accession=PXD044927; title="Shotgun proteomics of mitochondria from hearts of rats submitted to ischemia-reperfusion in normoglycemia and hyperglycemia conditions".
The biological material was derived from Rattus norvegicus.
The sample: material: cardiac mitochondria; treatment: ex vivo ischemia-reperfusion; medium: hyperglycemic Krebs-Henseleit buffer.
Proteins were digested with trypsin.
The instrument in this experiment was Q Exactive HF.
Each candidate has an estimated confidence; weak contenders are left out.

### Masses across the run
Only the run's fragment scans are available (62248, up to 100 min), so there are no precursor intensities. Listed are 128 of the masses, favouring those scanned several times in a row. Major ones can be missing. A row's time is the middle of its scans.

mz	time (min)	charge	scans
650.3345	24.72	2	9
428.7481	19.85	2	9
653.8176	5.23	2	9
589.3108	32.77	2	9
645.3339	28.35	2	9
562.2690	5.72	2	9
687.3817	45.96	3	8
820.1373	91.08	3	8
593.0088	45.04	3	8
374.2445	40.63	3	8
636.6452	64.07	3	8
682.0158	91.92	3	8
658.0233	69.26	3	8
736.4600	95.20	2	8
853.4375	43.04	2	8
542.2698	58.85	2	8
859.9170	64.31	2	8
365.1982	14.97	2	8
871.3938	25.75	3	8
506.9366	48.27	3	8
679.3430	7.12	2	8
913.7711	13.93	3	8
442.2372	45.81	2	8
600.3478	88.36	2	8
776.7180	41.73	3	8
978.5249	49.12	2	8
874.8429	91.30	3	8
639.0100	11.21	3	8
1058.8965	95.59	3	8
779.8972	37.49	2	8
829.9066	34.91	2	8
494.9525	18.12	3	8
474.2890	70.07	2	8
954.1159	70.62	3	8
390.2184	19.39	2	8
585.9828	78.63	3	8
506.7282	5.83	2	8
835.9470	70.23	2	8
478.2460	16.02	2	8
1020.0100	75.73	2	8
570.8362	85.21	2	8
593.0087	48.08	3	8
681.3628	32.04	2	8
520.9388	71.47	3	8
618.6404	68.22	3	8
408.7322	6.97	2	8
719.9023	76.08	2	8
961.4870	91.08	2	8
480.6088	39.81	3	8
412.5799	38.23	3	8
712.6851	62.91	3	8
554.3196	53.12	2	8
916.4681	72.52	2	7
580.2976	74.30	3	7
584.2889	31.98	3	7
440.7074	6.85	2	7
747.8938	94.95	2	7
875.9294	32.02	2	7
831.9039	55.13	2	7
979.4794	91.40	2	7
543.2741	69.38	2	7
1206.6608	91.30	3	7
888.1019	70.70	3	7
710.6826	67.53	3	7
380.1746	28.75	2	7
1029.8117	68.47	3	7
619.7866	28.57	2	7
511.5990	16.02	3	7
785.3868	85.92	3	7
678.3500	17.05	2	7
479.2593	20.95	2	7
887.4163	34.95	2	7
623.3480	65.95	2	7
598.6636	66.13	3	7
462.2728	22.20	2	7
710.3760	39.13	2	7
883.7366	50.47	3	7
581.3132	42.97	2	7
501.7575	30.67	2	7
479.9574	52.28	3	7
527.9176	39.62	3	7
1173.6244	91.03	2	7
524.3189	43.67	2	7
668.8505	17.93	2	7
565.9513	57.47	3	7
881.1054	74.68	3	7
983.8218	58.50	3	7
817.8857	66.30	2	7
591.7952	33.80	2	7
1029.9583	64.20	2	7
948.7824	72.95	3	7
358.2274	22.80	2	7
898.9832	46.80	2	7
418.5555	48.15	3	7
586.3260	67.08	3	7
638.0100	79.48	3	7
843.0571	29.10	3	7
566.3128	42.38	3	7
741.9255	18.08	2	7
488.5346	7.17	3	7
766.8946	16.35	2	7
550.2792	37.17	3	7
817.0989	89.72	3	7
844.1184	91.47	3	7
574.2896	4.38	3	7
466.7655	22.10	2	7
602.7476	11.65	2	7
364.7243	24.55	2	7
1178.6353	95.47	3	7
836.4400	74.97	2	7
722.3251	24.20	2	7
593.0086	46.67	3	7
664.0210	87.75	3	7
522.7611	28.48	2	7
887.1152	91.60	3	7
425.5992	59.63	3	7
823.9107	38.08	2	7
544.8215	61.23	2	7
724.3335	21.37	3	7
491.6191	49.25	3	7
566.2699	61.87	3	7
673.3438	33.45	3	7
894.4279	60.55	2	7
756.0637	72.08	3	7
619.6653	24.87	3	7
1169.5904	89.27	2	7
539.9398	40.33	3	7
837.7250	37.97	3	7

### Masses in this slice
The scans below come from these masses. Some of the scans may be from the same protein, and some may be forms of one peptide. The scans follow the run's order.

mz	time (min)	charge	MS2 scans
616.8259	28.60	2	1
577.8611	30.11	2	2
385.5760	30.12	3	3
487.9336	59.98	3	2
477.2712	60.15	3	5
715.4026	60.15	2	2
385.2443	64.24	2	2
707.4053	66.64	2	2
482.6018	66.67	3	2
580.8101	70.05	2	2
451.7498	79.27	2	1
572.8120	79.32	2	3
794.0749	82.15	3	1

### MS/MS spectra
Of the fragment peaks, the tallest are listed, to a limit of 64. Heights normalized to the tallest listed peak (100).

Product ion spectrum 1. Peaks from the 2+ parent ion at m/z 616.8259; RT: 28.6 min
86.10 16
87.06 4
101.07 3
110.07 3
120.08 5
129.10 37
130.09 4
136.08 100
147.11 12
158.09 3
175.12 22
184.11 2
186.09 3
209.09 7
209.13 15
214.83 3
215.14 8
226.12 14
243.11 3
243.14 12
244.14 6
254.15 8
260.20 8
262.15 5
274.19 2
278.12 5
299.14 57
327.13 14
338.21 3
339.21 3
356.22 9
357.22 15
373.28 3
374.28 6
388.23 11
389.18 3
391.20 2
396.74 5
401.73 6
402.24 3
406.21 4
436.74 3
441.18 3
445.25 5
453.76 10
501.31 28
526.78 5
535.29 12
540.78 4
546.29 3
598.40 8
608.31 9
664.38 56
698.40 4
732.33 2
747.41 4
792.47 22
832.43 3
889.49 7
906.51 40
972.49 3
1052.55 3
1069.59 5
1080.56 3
Likeliest peptide: YYNKYINVR [0.99]
From: ATP synthase F(0) complex subunit f, mitochondrial (Atp5mf, D3ZAF6)
Identified fragments:
immonium L/I 86.10
immonium N 87.06
immonium Y 136.08
y1-NH3+ 158.09
y1+ 175.12
y2+ 274.19
YN internal 278.12
a2+ 299.14
b2+ 327.13
y3+ 388.23
YIN internal 391.20
y6++ 396.74
YNK internal 406.21
b3+ 441.18
y7-NH3++ 445.25
y7++ 453.76
y4+ 501.31
y8-NH3++ 526.78
y8++ 535.29
precursor-NH3++ 608.31
y5+ 664.38
b5+ 732.33
y6+ 792.47
y7-NH3+ 889.49
y7+ 906.51
y8-NH3+ 1052.55
y8+ 1069.59

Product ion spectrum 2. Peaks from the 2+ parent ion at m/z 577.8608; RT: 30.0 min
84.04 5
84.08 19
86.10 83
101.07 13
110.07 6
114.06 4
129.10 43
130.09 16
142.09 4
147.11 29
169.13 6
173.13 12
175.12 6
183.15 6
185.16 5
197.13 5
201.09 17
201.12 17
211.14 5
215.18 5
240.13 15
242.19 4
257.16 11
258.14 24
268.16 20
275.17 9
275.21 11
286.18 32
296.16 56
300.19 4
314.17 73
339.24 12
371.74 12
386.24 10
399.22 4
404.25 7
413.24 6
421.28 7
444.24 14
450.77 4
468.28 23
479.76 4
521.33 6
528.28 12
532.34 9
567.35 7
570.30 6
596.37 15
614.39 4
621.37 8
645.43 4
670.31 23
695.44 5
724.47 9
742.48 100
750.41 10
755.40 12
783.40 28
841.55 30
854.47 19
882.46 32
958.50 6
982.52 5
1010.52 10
Likeliest peptide: [+42.0106]-ASIVPLKEKK [0.99]
From: ATP synthase F(0) complex subunit f, mitochondrial (Atp5mf, D3ZAF6)
Identified fragments:
immonium E-H2O 84.04
immonium K-NH3 84.08
immonium L/I 86.10
b1+ 114.06
y1-H2O+ 129.10
y1-NH3+ 130.09
y1+ 147.11
VP-CO internal 169.13
SI-CO internal 173.13
PL-CO internal 183.15
VP internal 197.13
b2+ 201.09
SI internal 201.12
PL internal 211.14
KE-H2O internal 240.13
LK internal 242.19
KE internal 258.14
y2+ 275.21
a3+ 286.18
b3-H2O+ 296.16
SIV internal 300.19
b3+ 314.17
PLK internal 339.24
y6++ 371.74
y3-H2O+ 386.24
y3+ 404.25
b4+ 413.24
y7++ 421.28
PLKE internal 468.28
y9++ 521.33
y4+ 532.34
PLKEK internal 596.37
y5+ 645.43
y6-H2O+ 724.47
y6+ 742.48
y7+ 841.55

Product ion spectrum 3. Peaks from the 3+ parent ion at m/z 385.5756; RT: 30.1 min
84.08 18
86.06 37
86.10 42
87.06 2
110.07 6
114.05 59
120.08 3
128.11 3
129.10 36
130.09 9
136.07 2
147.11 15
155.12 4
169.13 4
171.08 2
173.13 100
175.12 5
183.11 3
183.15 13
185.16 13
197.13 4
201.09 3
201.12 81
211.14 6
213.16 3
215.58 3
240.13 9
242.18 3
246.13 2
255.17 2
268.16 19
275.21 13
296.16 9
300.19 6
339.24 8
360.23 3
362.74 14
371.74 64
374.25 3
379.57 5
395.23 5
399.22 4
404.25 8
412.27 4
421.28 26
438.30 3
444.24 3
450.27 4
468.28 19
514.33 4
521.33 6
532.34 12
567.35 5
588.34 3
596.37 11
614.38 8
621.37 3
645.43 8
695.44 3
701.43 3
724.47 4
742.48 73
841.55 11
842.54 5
Same neutral mass as scan 2, at another charge and at about the same time. Shared peaks include that scan's y3+, y4+, y5+, y6+, y6++, y7+, y7++ and y9++.
Likeliest peptide: [+42.0106]-ASIVPLKEKK [0.99]
From: ATP synthase F(0) complex subunit f, mitochondrial (Atp5mf, D3ZAF6)
Identified fragments:
immonium K-NH3 84.08
a1+ 86.06
immonium L/I 86.10
b1+ 114.05
y1-H2O+ 129.10
y1-NH3+ 130.09
y1+ 147.11
VP-CO internal 169.13
SI-CO internal 173.13
SI-H2O internal 183.11
PL-CO internal 183.15
IV-CO internal 185.16
VP internal 197.13
b2+ 201.09
SI internal 201.12
PL internal 211.14
IV internal 213.16
LK internal 242.18
y2+ 275.21
b3-H2O+ 296.16
SIV internal 300.19
PLK internal 339.24
y6-H2O++ 362.74
y6++ 371.74
precursor-H2O+++ 379.57
b4-H2O+ 395.23
y3+ 404.25
y7-H2O++ 412.27
y7++ 421.28
VPLK internal 438.30
PLKE internal 468.28
y4-H2O+ 514.33
y9++ 521.33
y4+ 532.34
PLKEK internal 596.37
y5+ 645.43
y6-H2O+ 724.47
y6+ 742.48
y7+ 841.55

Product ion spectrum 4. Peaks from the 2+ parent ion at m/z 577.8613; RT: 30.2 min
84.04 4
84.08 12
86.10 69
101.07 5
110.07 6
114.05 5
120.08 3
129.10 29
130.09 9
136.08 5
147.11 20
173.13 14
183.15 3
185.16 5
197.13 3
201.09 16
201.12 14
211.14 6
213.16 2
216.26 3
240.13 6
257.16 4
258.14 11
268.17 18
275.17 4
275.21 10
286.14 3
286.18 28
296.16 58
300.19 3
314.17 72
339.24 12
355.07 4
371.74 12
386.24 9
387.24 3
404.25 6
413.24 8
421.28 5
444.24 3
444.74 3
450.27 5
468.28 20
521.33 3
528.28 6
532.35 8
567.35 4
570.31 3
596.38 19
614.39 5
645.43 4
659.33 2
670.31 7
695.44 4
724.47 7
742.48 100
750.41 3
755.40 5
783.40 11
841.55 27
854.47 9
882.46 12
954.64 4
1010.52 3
The same precursor as scan 2 and at about the same time. Recurring here: that scan's y3+, y4+, y5+, y6+, y6++, y7+, y7++ and y9++.
Likeliest peptide: [+42.0106]-ASIVPLKEKK [0.99]
From: ATP synthase F(0) complex subunit f, mitochondrial (Atp5mf, D3ZAF6)
Identified fragments:
immonium E-H2O 84.04
immonium K-NH3 84.08
immonium L/I 86.10
b1+ 114.05
y1-H2O+ 129.10
y1-NH3+ 130.09
y1+ 147.11
SI-CO internal 173.13
PL-CO internal 183.15
IV-CO internal 185.16
VP internal 197.13
b2+ 201.09
SI internal 201.12
PL internal 211.14
IV internal 213.16
KE-H2O internal 240.13
KE internal 258.14
y2+ 275.21
a3+ 286.18
b3-H2O+ 296.16
SIV internal 300.19
b3+ 314.17
PLK internal 339.24
y6++ 371.74
y3-H2O+ 386.24
y3+ 404.25
b4+ 413.24
y7++ 421.28
PLKE internal 468.28
y9++ 521.33
y4+ 532.35
PLKEK internal 596.38
y5+ 645.43
y6-H2O+ 724.47
y6+ 742.48
y7+ 841.55
y8+ 954.64

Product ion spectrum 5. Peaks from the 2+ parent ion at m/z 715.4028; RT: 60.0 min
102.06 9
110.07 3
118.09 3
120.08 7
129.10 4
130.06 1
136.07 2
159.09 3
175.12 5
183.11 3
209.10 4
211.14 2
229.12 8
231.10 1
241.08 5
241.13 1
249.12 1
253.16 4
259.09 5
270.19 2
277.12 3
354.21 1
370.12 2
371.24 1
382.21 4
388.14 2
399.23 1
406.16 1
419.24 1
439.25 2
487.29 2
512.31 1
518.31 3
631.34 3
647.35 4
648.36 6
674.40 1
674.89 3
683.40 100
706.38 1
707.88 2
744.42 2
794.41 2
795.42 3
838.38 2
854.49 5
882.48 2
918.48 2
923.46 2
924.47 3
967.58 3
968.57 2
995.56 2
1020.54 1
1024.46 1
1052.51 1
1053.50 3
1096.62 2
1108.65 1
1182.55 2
Likeliest peptide: LRELPSWILM[+15.9949]R [0.90]
From: ATP synthase F(0) complex subunit f, mitochondrial (Atp5mf, D3ZAF6)
Identified fragments:
immonium E 102.06
immonium W 159.09
y1+ 175.12
b2-NH3+ 253.16
b2+ 270.19
a3+ 371.24
b3-NH3+ 382.21
b3+ 399.23
b4+ 512.31
precursor-CH4SO++ 683.40
precursor-H2O++ 706.38
a7+ 854.49
b7+ 882.48
y7+ 918.48
b8+ 995.56
y9-CH4SO+ 1096.62
b9+ 1108.65
Likely interfering peptide: HAPLVEFEEEEV, 2+, precursor 714.34. Ions: y1+ 118.09, b2+ 209.10, b4+ 419.24, b5+ 518.31, b6+ 647.35, b7+ 794.41, b8+ 923.46

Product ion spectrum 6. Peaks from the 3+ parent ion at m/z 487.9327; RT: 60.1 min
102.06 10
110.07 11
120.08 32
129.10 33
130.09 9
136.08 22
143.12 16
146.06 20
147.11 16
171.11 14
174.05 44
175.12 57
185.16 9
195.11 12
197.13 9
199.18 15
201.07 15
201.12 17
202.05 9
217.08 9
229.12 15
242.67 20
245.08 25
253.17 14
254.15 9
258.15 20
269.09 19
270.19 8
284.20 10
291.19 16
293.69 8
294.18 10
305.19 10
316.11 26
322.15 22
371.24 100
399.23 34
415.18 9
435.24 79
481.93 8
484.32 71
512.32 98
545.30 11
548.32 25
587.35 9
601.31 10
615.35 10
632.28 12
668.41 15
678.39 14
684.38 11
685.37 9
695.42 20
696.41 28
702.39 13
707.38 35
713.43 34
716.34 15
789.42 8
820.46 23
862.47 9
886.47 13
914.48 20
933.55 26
Relative to scan 5, this peptide measures about 31.99 Da heavier. Recurring here: scan 5's b2+, b3+, b4+ and y1+. Moved by the same mass: that scan's b7+ to 914.48.
Likeliest peptide: LRELPSW[+31.9898]ILM[+15.9949]R [0.90]
From: ATP synthase F(0) complex subunit f, mitochondrial (Atp5mf, D3ZAF6)
Identified fragments:
immonium E 102.06
y1+ 175.12
b2-NH3+ 253.17
y2-CH4SO+ 258.15
b2+ 270.19
b5++ 305.19
y2+ 322.15
a3+ 371.24
b3+ 399.23
y3+ 435.24
precursor-H2O+++ 481.93
a4+ 484.32
b4+ 512.32
y4+ 548.32
b6-H2O+ 678.39
b6+ 696.41
y5-CH4SO+ 702.39
y6-CH4SO+ 789.42
a7+ 886.47
b7+ 914.48

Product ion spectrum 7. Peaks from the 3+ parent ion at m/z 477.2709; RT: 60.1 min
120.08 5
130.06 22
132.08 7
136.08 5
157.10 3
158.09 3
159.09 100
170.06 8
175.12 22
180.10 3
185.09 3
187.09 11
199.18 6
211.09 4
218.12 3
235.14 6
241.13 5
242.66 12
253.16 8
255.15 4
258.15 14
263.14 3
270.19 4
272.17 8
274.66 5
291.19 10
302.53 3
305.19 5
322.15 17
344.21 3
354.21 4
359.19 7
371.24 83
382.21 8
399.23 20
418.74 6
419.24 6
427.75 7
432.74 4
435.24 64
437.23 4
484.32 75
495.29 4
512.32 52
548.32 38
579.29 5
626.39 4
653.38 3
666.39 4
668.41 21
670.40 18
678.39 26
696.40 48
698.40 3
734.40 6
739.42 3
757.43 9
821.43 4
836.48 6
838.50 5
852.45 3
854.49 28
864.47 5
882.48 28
The same neutral mass as scan 5, in a different charge state and at about the same time. Shared peaks include that scan's b2+, b3+, b4+, b7+ and y1+.
Likeliest peptide: LRELPSWILM[+15.9949]R [0.99]
From: ATP synthase F(0) complex subunit f, mitochondrial (Atp5mf, D3ZAF6)
Identified fragments:
PS-CO internal 157.10
y1-NH3+ 158.09
immonium W 159.09
y1+ 175.12
PS internal 185.09
y3++ 218.12
y4-CH4SO++ 242.66
b2-NH3+ 253.16
y2-CH4SO+ 258.15
b2+ 270.19
y4++ 274.66
b5++ 305.19
y2+ 322.15
y5-NH3++ 359.19
a3+ 371.24
b3-NH3+ 382.21
b3+ 399.23
b7-H2O++ 432.74
y3+ 435.24
a4+ 484.32
b4-NH3+ 495.29
b4+ 512.32
y4+ 548.32
a6+ 668.41
y5-CH4SO+ 670.40
b6-H2O+ 678.39
b6+ 696.40
y5+ 734.40
y6-CH4SO+ 757.43
y6+ 821.43
a7+ 854.49
b7-H2O+ 864.47
b7+ 882.48

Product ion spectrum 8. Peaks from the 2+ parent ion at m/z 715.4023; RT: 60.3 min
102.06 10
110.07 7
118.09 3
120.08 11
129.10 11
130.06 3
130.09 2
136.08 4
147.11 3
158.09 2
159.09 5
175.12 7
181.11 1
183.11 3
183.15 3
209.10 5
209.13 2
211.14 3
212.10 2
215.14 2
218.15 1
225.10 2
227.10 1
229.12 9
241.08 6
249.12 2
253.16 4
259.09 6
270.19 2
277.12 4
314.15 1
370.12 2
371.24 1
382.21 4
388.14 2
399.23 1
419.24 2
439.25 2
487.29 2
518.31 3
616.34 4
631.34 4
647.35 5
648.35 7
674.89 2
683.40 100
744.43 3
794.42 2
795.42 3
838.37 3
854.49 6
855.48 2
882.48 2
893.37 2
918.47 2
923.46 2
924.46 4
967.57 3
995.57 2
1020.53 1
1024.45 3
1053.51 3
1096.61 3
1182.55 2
Same neutral mass as scan 7, in a different charge state and at about the same time. Recurring here: that scan's b2+, b3+, b7+ and y1+.
Likeliest peptide: LRELPSWILM[+15.9949]R [0.90]
From: ATP synthase F(0) complex subunit f, mitochondrial (Atp5mf, D3ZAF6)
Identified fragments:
immonium E 102.06
y1-NH3+ 158.09
immonium W 159.09
y1+ 175.12
b2-NH3+ 253.16
b2+ 270.19
a3+ 371.24
b3-NH3+ 382.21
b3+ 399.23
precursor-CH4SO++ 683.40
a7+ 854.49
b7+ 882.48
y7+ 918.47
a8+ 967.57
b8+ 995.57
y9-CH4SO+ 1096.61
Likely interfering peptide: HAPLVEFEEEEV, 2+, precursor 714.34. Ions: y1+ 118.09, b2+ 209.10, b4+ 419.24, b5+ 518.31, b6+ 647.35, b7+ 794.42, b8+ 923.46

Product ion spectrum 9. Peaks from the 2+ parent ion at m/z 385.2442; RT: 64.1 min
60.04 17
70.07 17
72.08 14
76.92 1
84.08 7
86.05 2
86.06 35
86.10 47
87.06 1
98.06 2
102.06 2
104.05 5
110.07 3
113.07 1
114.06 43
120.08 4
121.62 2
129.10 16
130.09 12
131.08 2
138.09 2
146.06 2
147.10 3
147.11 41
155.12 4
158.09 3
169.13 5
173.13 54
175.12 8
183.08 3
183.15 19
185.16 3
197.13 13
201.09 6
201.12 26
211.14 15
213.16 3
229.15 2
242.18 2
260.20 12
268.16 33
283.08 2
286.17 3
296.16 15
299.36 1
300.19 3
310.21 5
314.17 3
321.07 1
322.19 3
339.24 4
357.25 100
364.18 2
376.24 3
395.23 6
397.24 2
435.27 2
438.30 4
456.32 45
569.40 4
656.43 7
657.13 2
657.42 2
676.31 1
Compared with scan 3, the neutral mass is about 385.23 Da lighter. Recurring here: scan 3's b1+, b2+ and y1+. Moved by the same mass: that scan's y5+ to 260.20 (y2+ here), y6+ to 357.25 (y3+ here), y7+ to 456.32 (y4+ here).
Likeliest peptide: [+42.0106]-ASIVPLK [0.99]
From: ATP synthase F(0) complex subunit f, mitochondrial (Atp5mf, D3ZAF6)
Identified fragments:
immonium S 60.04
immonium P 70.07
immonium V 72.08
immonium K-NH3 84.08
a1+ 86.06
immonium L/I 86.10
b1+ 114.06
y1-H2O+ 129.10
y1-NH3+ 130.09
y1+ 147.11
VP-CO internal 169.13
SI-CO internal 173.13
b2-H2O+ 183.08
PL-CO internal 183.15
IV-CO internal 185.16
VP internal 197.13
b2+ 201.09
SI internal 201.12
PL internal 211.14
IV internal 213.16
y2-H2O+ 242.18
y2+ 260.20
a3+ 286.17
b3-H2O+ 296.16
SIV internal 300.19
IVP internal 310.21
b3+ 314.17
y3-H2O+ 339.24
y3+ 357.25
precursor-H2O++ 376.24
b4-H2O+ 395.23
SIVP internal 397.24
y4-H2O+ 438.30
y4+ 456.32
y5+ 569.40
y6+ 656.43

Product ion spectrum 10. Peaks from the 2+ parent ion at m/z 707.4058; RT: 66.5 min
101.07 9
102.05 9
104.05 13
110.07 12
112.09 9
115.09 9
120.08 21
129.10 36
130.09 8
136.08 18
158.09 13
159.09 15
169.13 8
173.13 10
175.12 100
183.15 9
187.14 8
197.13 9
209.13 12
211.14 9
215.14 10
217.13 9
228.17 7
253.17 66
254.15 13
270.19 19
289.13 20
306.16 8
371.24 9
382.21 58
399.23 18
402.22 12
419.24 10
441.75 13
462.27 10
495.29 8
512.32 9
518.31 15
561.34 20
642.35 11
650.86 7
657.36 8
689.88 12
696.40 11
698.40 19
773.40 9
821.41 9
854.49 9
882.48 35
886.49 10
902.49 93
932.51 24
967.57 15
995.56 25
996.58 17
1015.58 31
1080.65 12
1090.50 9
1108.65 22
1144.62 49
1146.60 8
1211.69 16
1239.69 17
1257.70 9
Compared with scan 8, this peptide measures about 15.99 Da lighter. The peaks in common include that scan's b2+, b3+, b7+, b8+ and y1+. Moved by the same mass: scan 8's y7+ to 902.49.
Likeliest peptide: LRELPSWILMR [0.99]
From: ATP synthase F(0) complex subunit f, mitochondrial (Atp5mf, D3ZAF6)
Identified fragments:
immonium E 102.05
immonium M 104.05
immonium R-NH3 112.09
y1-NH3+ 158.09
immonium W 159.09
y1+ 175.12
LP-CO internal 183.15
LP internal 211.14
b2-NH3+ 253.17
b2+ 270.19
y2-NH3+ 289.13
y2+ 306.16
a3+ 371.24
b3-NH3+ 382.21
b3+ 399.23
y3-NH3+ 402.22
y3+ 419.24
b7++ 441.75
b4-NH3+ 495.29
b4+ 512.32
y10-NH3++ 642.35
y10++ 650.86
b6+ 696.40
precursor-H2O++ 698.40
a7+ 854.49
b7+ 882.48
y7+ 902.49
a8+ 967.57
b8+ 995.56
y8+ 1015.58
a9+ 1080.65
b9+ 1108.65
y9+ 1144.62
a10+ 1211.69
b10+ 1239.69
Likely interfering peptide: KTESIDVMDAVGSNIVVSTR, 3+, precursor 707.70. Ions: y4+ 462.27, y5+ 561.34, b7+ 773.40, y9+ 932.51, b10+ 1090.50

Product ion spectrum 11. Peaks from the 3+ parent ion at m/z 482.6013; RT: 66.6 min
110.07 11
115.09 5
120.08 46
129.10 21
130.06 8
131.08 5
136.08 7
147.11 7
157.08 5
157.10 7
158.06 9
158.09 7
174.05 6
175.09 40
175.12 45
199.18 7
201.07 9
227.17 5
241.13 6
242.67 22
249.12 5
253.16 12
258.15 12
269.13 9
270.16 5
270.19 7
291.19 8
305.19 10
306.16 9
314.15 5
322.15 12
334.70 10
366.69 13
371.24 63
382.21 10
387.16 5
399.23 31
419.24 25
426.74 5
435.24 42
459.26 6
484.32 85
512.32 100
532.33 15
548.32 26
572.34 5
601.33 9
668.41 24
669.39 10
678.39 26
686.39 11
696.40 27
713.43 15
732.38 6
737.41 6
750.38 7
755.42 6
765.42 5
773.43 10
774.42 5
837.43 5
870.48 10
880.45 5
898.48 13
Relative to scan 5, this peptide measures about 15.99 Da heavier. Shared peaks include scan 5's b2+, b3+, b4+ and y1+. Moved by the same mass: that scan's b7+ to 898.48.
Likeliest peptide: LRELPSW[+15.9949]ILM[+15.9949]R [0.90]
From: ATP synthase F(0) complex subunit f, mitochondrial (Atp5mf, D3ZAF6)
Identified fragments:
y1-NH3+ 158.09
y1+ 175.12
IL-CO internal 199.18
IL internal 227.17
b2-NH3+ 253.16
y2-CH4SO+ 258.15
b2+ 270.19
b5++ 305.19
y2+ 322.15
a3+ 371.24
b3-NH3+ 382.21
PSW[+15.9949] internal 387.16
b3+ 399.23
y3+ 435.24
a4+ 484.32
b4+ 512.32
y4+ 548.32
a6+ 668.41
b6-H2O+ 678.39
y5-CH4SO+ 686.39
b6+ 696.40
y6-CH4SO+ 773.43
y6+ 837.43
a7+ 870.48
b7+ 898.48

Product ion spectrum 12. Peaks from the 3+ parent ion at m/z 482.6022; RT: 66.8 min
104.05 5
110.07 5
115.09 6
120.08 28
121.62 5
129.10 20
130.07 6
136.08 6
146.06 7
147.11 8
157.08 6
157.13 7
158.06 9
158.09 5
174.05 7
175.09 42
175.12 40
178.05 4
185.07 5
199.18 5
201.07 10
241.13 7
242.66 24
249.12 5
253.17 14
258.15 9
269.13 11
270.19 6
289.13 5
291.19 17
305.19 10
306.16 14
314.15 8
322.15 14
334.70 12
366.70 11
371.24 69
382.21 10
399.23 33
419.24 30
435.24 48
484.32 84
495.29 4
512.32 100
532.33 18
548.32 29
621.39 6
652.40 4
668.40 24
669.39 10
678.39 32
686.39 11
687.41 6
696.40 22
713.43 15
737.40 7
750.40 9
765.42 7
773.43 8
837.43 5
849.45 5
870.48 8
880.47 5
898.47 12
The same precursor as scan 11 and at about the same time. Shared peaks include that scan's b5++, b6+, b7+, y1+, y2+, y3+, y4+ and y6+.
Likeliest peptide: LRELPSW[+15.9949]ILM[+15.9949]R [0.90]
From: ATP synthase F(0) complex subunit f, mitochondrial (Atp5mf, D3ZAF6)
Identified fragments:
immonium M 104.05
y1-NH3+ 158.09
y1+ 175.12
b2-NH3+ 253.17
y2-CH4SO+ 258.15
b2+ 270.19
b5++ 305.19
y2+ 322.15
a3+ 371.24
b3-NH3+ 382.21
b3+ 399.23
y3+ 435.24
a4+ 484.32
b4-NH3+ 495.29
b4+ 512.32
y4+ 548.32
a6+ 668.40
b6-H2O+ 678.39
y5-CH4SO+ 686.39
b6+ 696.40
y5+ 750.40
y6-CH4SO+ 773.43
y6+ 837.43
a7+ 870.48
b7-H2O+ 880.47
b7+ 898.47

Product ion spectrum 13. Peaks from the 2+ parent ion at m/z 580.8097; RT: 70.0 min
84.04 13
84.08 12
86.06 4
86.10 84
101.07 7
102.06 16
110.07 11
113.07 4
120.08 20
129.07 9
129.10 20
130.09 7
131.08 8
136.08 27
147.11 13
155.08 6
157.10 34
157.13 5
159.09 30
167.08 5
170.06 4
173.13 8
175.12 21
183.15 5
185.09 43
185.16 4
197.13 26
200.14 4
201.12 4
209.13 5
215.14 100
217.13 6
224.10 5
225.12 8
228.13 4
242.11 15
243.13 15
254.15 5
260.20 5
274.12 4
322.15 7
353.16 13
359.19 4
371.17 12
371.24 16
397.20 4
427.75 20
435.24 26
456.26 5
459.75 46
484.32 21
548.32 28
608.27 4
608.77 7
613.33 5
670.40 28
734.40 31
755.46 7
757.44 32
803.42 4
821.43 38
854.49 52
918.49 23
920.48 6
Against scan 7, the neutral mass is about 269.19 Da lighter. Shared peaks include scan 7's y1+, y2+, y3+, y4+, y5+ and y6+. Shifted by that mass: that scan's b4+ to 243.13 (b2+ here).
Likeliest peptide: ELPSWILM[+15.9949]R [0.99]
From: ATP synthase F(0) complex subunit f, mitochondrial (Atp5mf, D3ZAF6)
Identified fragments:
immonium E-H2O 84.04
immonium L/I 86.10
a1+ 102.06
PS-CO internal 157.10
immonium W 159.09
PS-H2O internal 167.08
y1+ 175.12
PS internal 185.09
a2+ 215.14
b2-H2O+ 225.12
b2+ 243.13
SW internal 274.12
y2+ 322.15
PSW-H2O internal 353.16
y5-NH3++ 359.19
PSW internal 371.17
y3-CH4SO+ 371.24
y7-CH4SO++ 427.75
y3+ 435.24
y7++ 459.75
y4-CH4SO+ 484.32
y4+ 548.32
y5-CH4SO+ 670.40
y5+ 734.40
y6-CH4SO+ 757.44
y6-H2O+ 803.42
y6+ 821.43
y7-CH4SO+ 854.49
y7+ 918.49

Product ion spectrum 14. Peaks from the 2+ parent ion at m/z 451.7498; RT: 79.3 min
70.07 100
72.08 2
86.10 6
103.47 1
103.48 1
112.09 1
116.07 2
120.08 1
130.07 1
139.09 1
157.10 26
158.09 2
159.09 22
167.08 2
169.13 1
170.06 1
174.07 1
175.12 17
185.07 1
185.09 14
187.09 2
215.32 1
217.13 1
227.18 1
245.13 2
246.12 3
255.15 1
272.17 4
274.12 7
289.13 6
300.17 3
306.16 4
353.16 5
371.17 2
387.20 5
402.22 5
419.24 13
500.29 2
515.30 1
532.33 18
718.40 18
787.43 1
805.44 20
Against scan 10, this peptide measures about 511.31 Da lighter. Recurring here: scan 10's y1+, y2+ and y3+. Moved by the same mass: that scan's b6+ to 185.09 (b2+ here), b7+ to 371.17 (b3+ here).
Likeliest peptide: PSWILMR [0.99]
From: ATP synthase F(0) complex subunit f, mitochondrial (Atp5mf, D3ZAF6)
Identified fragments:
immonium P 70.07
immonium L/I 86.10
immonium R-NH3 112.09
a2+ 157.10
y1-NH3+ 158.09
immonium W 159.09
b2-H2O+ 167.08
y1+ 175.12
b2+ 185.09
LM-CO internal 217.13
IL internal 227.18
LM internal 245.13
SW-CO internal 246.12
WI-CO internal 272.17
SW internal 274.12
y2-NH3+ 289.13
WI internal 300.17
y2+ 306.16
b3-H2O+ 353.16
b3+ 371.17
SWI internal 387.20
y3-NH3+ 402.22
y3+ 419.24
y4-NH3+ 515.30
y4+ 532.33
y5+ 718.40
y6-H2O+ 787.43
y6+ 805.44

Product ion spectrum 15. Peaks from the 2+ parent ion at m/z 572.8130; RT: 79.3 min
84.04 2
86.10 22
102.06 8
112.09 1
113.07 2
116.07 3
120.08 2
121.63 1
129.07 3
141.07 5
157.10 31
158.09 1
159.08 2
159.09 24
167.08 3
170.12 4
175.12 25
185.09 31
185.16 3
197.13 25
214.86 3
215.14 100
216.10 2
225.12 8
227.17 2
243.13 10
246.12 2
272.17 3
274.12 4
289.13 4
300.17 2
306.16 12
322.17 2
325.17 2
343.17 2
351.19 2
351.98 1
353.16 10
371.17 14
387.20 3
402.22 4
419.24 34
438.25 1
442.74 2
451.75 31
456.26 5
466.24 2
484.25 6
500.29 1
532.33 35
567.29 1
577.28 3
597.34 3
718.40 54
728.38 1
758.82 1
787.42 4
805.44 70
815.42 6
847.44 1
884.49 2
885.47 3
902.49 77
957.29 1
Relative to scan 13, this peptide measures about 15.99 Da lighter. The peaks in common include scan 13's b2+ and y1+. Moved by the same mass: that scan's y2+ to 306.16, y3+ to 419.24, y4+ to 532.33, y5+ to 718.40, y6+ to 805.44.
Likeliest peptide: ELPSWILMR [0.99]
From: ATP synthase F(0) complex subunit f, mitochondrial (Atp5mf, D3ZAF6)
Identified fragments:
immonium E-H2O 84.04
immonium L/I 86.10
a1+ 102.06
immonium R-NH3 112.09
PS-CO internal 157.10
y1-NH3+ 158.09
immonium W 159.09
PS-H2O internal 167.08
y1+ 175.12
PS internal 185.09
a2+ 215.14
b2-H2O+ 225.12
IL internal 227.17
b2+ 243.13
SW-CO internal 246.12
WI-CO internal 272.17
SW internal 274.12
y2-NH3+ 289.13
WI internal 300.17
y2+ 306.16
b3-H2O+ 322.17
y5-NH3++ 351.19
PSW-H2O internal 353.16
PSW internal 371.17
SWI internal 387.20
y3-NH3+ 402.22
y3+ 419.24
y7-H2O++ 442.74
y7++ 451.75
LPSW internal 484.25
SWIL internal 500.29
y4+ 532.33
PSWIL internal 597.34
y5+ 718.40
PSWILM internal 728.38
y6-H2O+ 787.42
y6+ 805.44
y7-NH3+ 885.47
y7+ 902.49

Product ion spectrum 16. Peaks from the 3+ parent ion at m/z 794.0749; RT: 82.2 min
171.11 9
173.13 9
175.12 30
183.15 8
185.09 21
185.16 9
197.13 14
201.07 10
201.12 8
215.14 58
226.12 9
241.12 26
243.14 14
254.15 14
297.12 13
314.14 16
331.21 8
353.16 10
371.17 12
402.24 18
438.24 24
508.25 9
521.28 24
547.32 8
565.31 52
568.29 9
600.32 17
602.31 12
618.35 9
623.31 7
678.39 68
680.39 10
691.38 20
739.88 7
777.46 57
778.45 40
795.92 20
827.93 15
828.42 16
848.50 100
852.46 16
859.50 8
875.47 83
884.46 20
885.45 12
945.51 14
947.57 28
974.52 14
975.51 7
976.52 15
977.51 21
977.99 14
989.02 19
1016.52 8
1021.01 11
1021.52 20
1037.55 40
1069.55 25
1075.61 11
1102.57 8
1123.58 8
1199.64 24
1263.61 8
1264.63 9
Compared with scan 13, the neutral mass is about 1219.60 Da heavier. The peaks in common include that scan's b2+ and y1+. Shifted by that mass, divided by the ion's charge: that scan's y7++ to 1069.55 (y19++ here).
Likeliest peptide: ELPSWILM[+15.9949]RDFTPSGIAGAFR [0.99]
From: ATP synthase F(0) complex subunit f, mitochondrial (Atp5mf, D3ZAF6)
Identified fragments:
y1+ 175.12
a2+ 215.14
b2+ 243.14
PSW-H2O internal 353.16
PSW internal 371.17
y9++ 438.24
y5+ 521.28
y7+ 691.38
y15-CH4SO++ 795.92
y15++ 827.93
y9+ 875.47
y16++ 884.46
y17-CH4SO++ 945.51
y10+ 976.52
y17++ 977.51
y18-CH4SO++ 989.02
y18++ 1021.01
b19-NH3++ 1021.52
y19-CH4SO++ 1037.55
y19++ 1069.55
y11+ 1123.58

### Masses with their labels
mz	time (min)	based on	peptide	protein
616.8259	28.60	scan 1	YYNKYINVR	Atp5mf
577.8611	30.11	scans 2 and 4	[+42.0106]-ASIVPLKEKK	Atp5mf
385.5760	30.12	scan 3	[+42.0106]-ASIVPLKEKK	Atp5mf
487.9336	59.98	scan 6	LRELPSW[+31.9898]ILM[+15.9949]R	Atp5mf
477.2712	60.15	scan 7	LRELPSWILM[+15.9949]R	Atp5mf
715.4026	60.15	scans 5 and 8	LRELPSWILM[+15.9949]R	Atp5mf
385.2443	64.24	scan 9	[+42.0106]-ASIVPLK	Atp5mf
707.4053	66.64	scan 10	LRELPSWILMR	Atp5mf
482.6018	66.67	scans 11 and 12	LRELPSW[+15.9949]ILM[+15.9949]R	Atp5mf
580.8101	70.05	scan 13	ELPSWILM[+15.9949]R	Atp5mf
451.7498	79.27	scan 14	PSWILMR	Atp5mf
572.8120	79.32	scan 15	ELPSWILMR	Atp5mf
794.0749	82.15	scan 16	ELPSWILM[+15.9949]RDFTPSGIAGAFR	Atp5mf

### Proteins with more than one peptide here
- Scans 1, 2, 3, 4, 5, 6, 7, 8, 9, 10, 11, 12, 13, 14, 15 and 16: 7 peptides of ATP synthase F(0) complex subunit f, mitochondrial (Atp5mf, D3ZAF6). These scans cover residues 2-11, 17-39 and 45-53 of its 88 residues.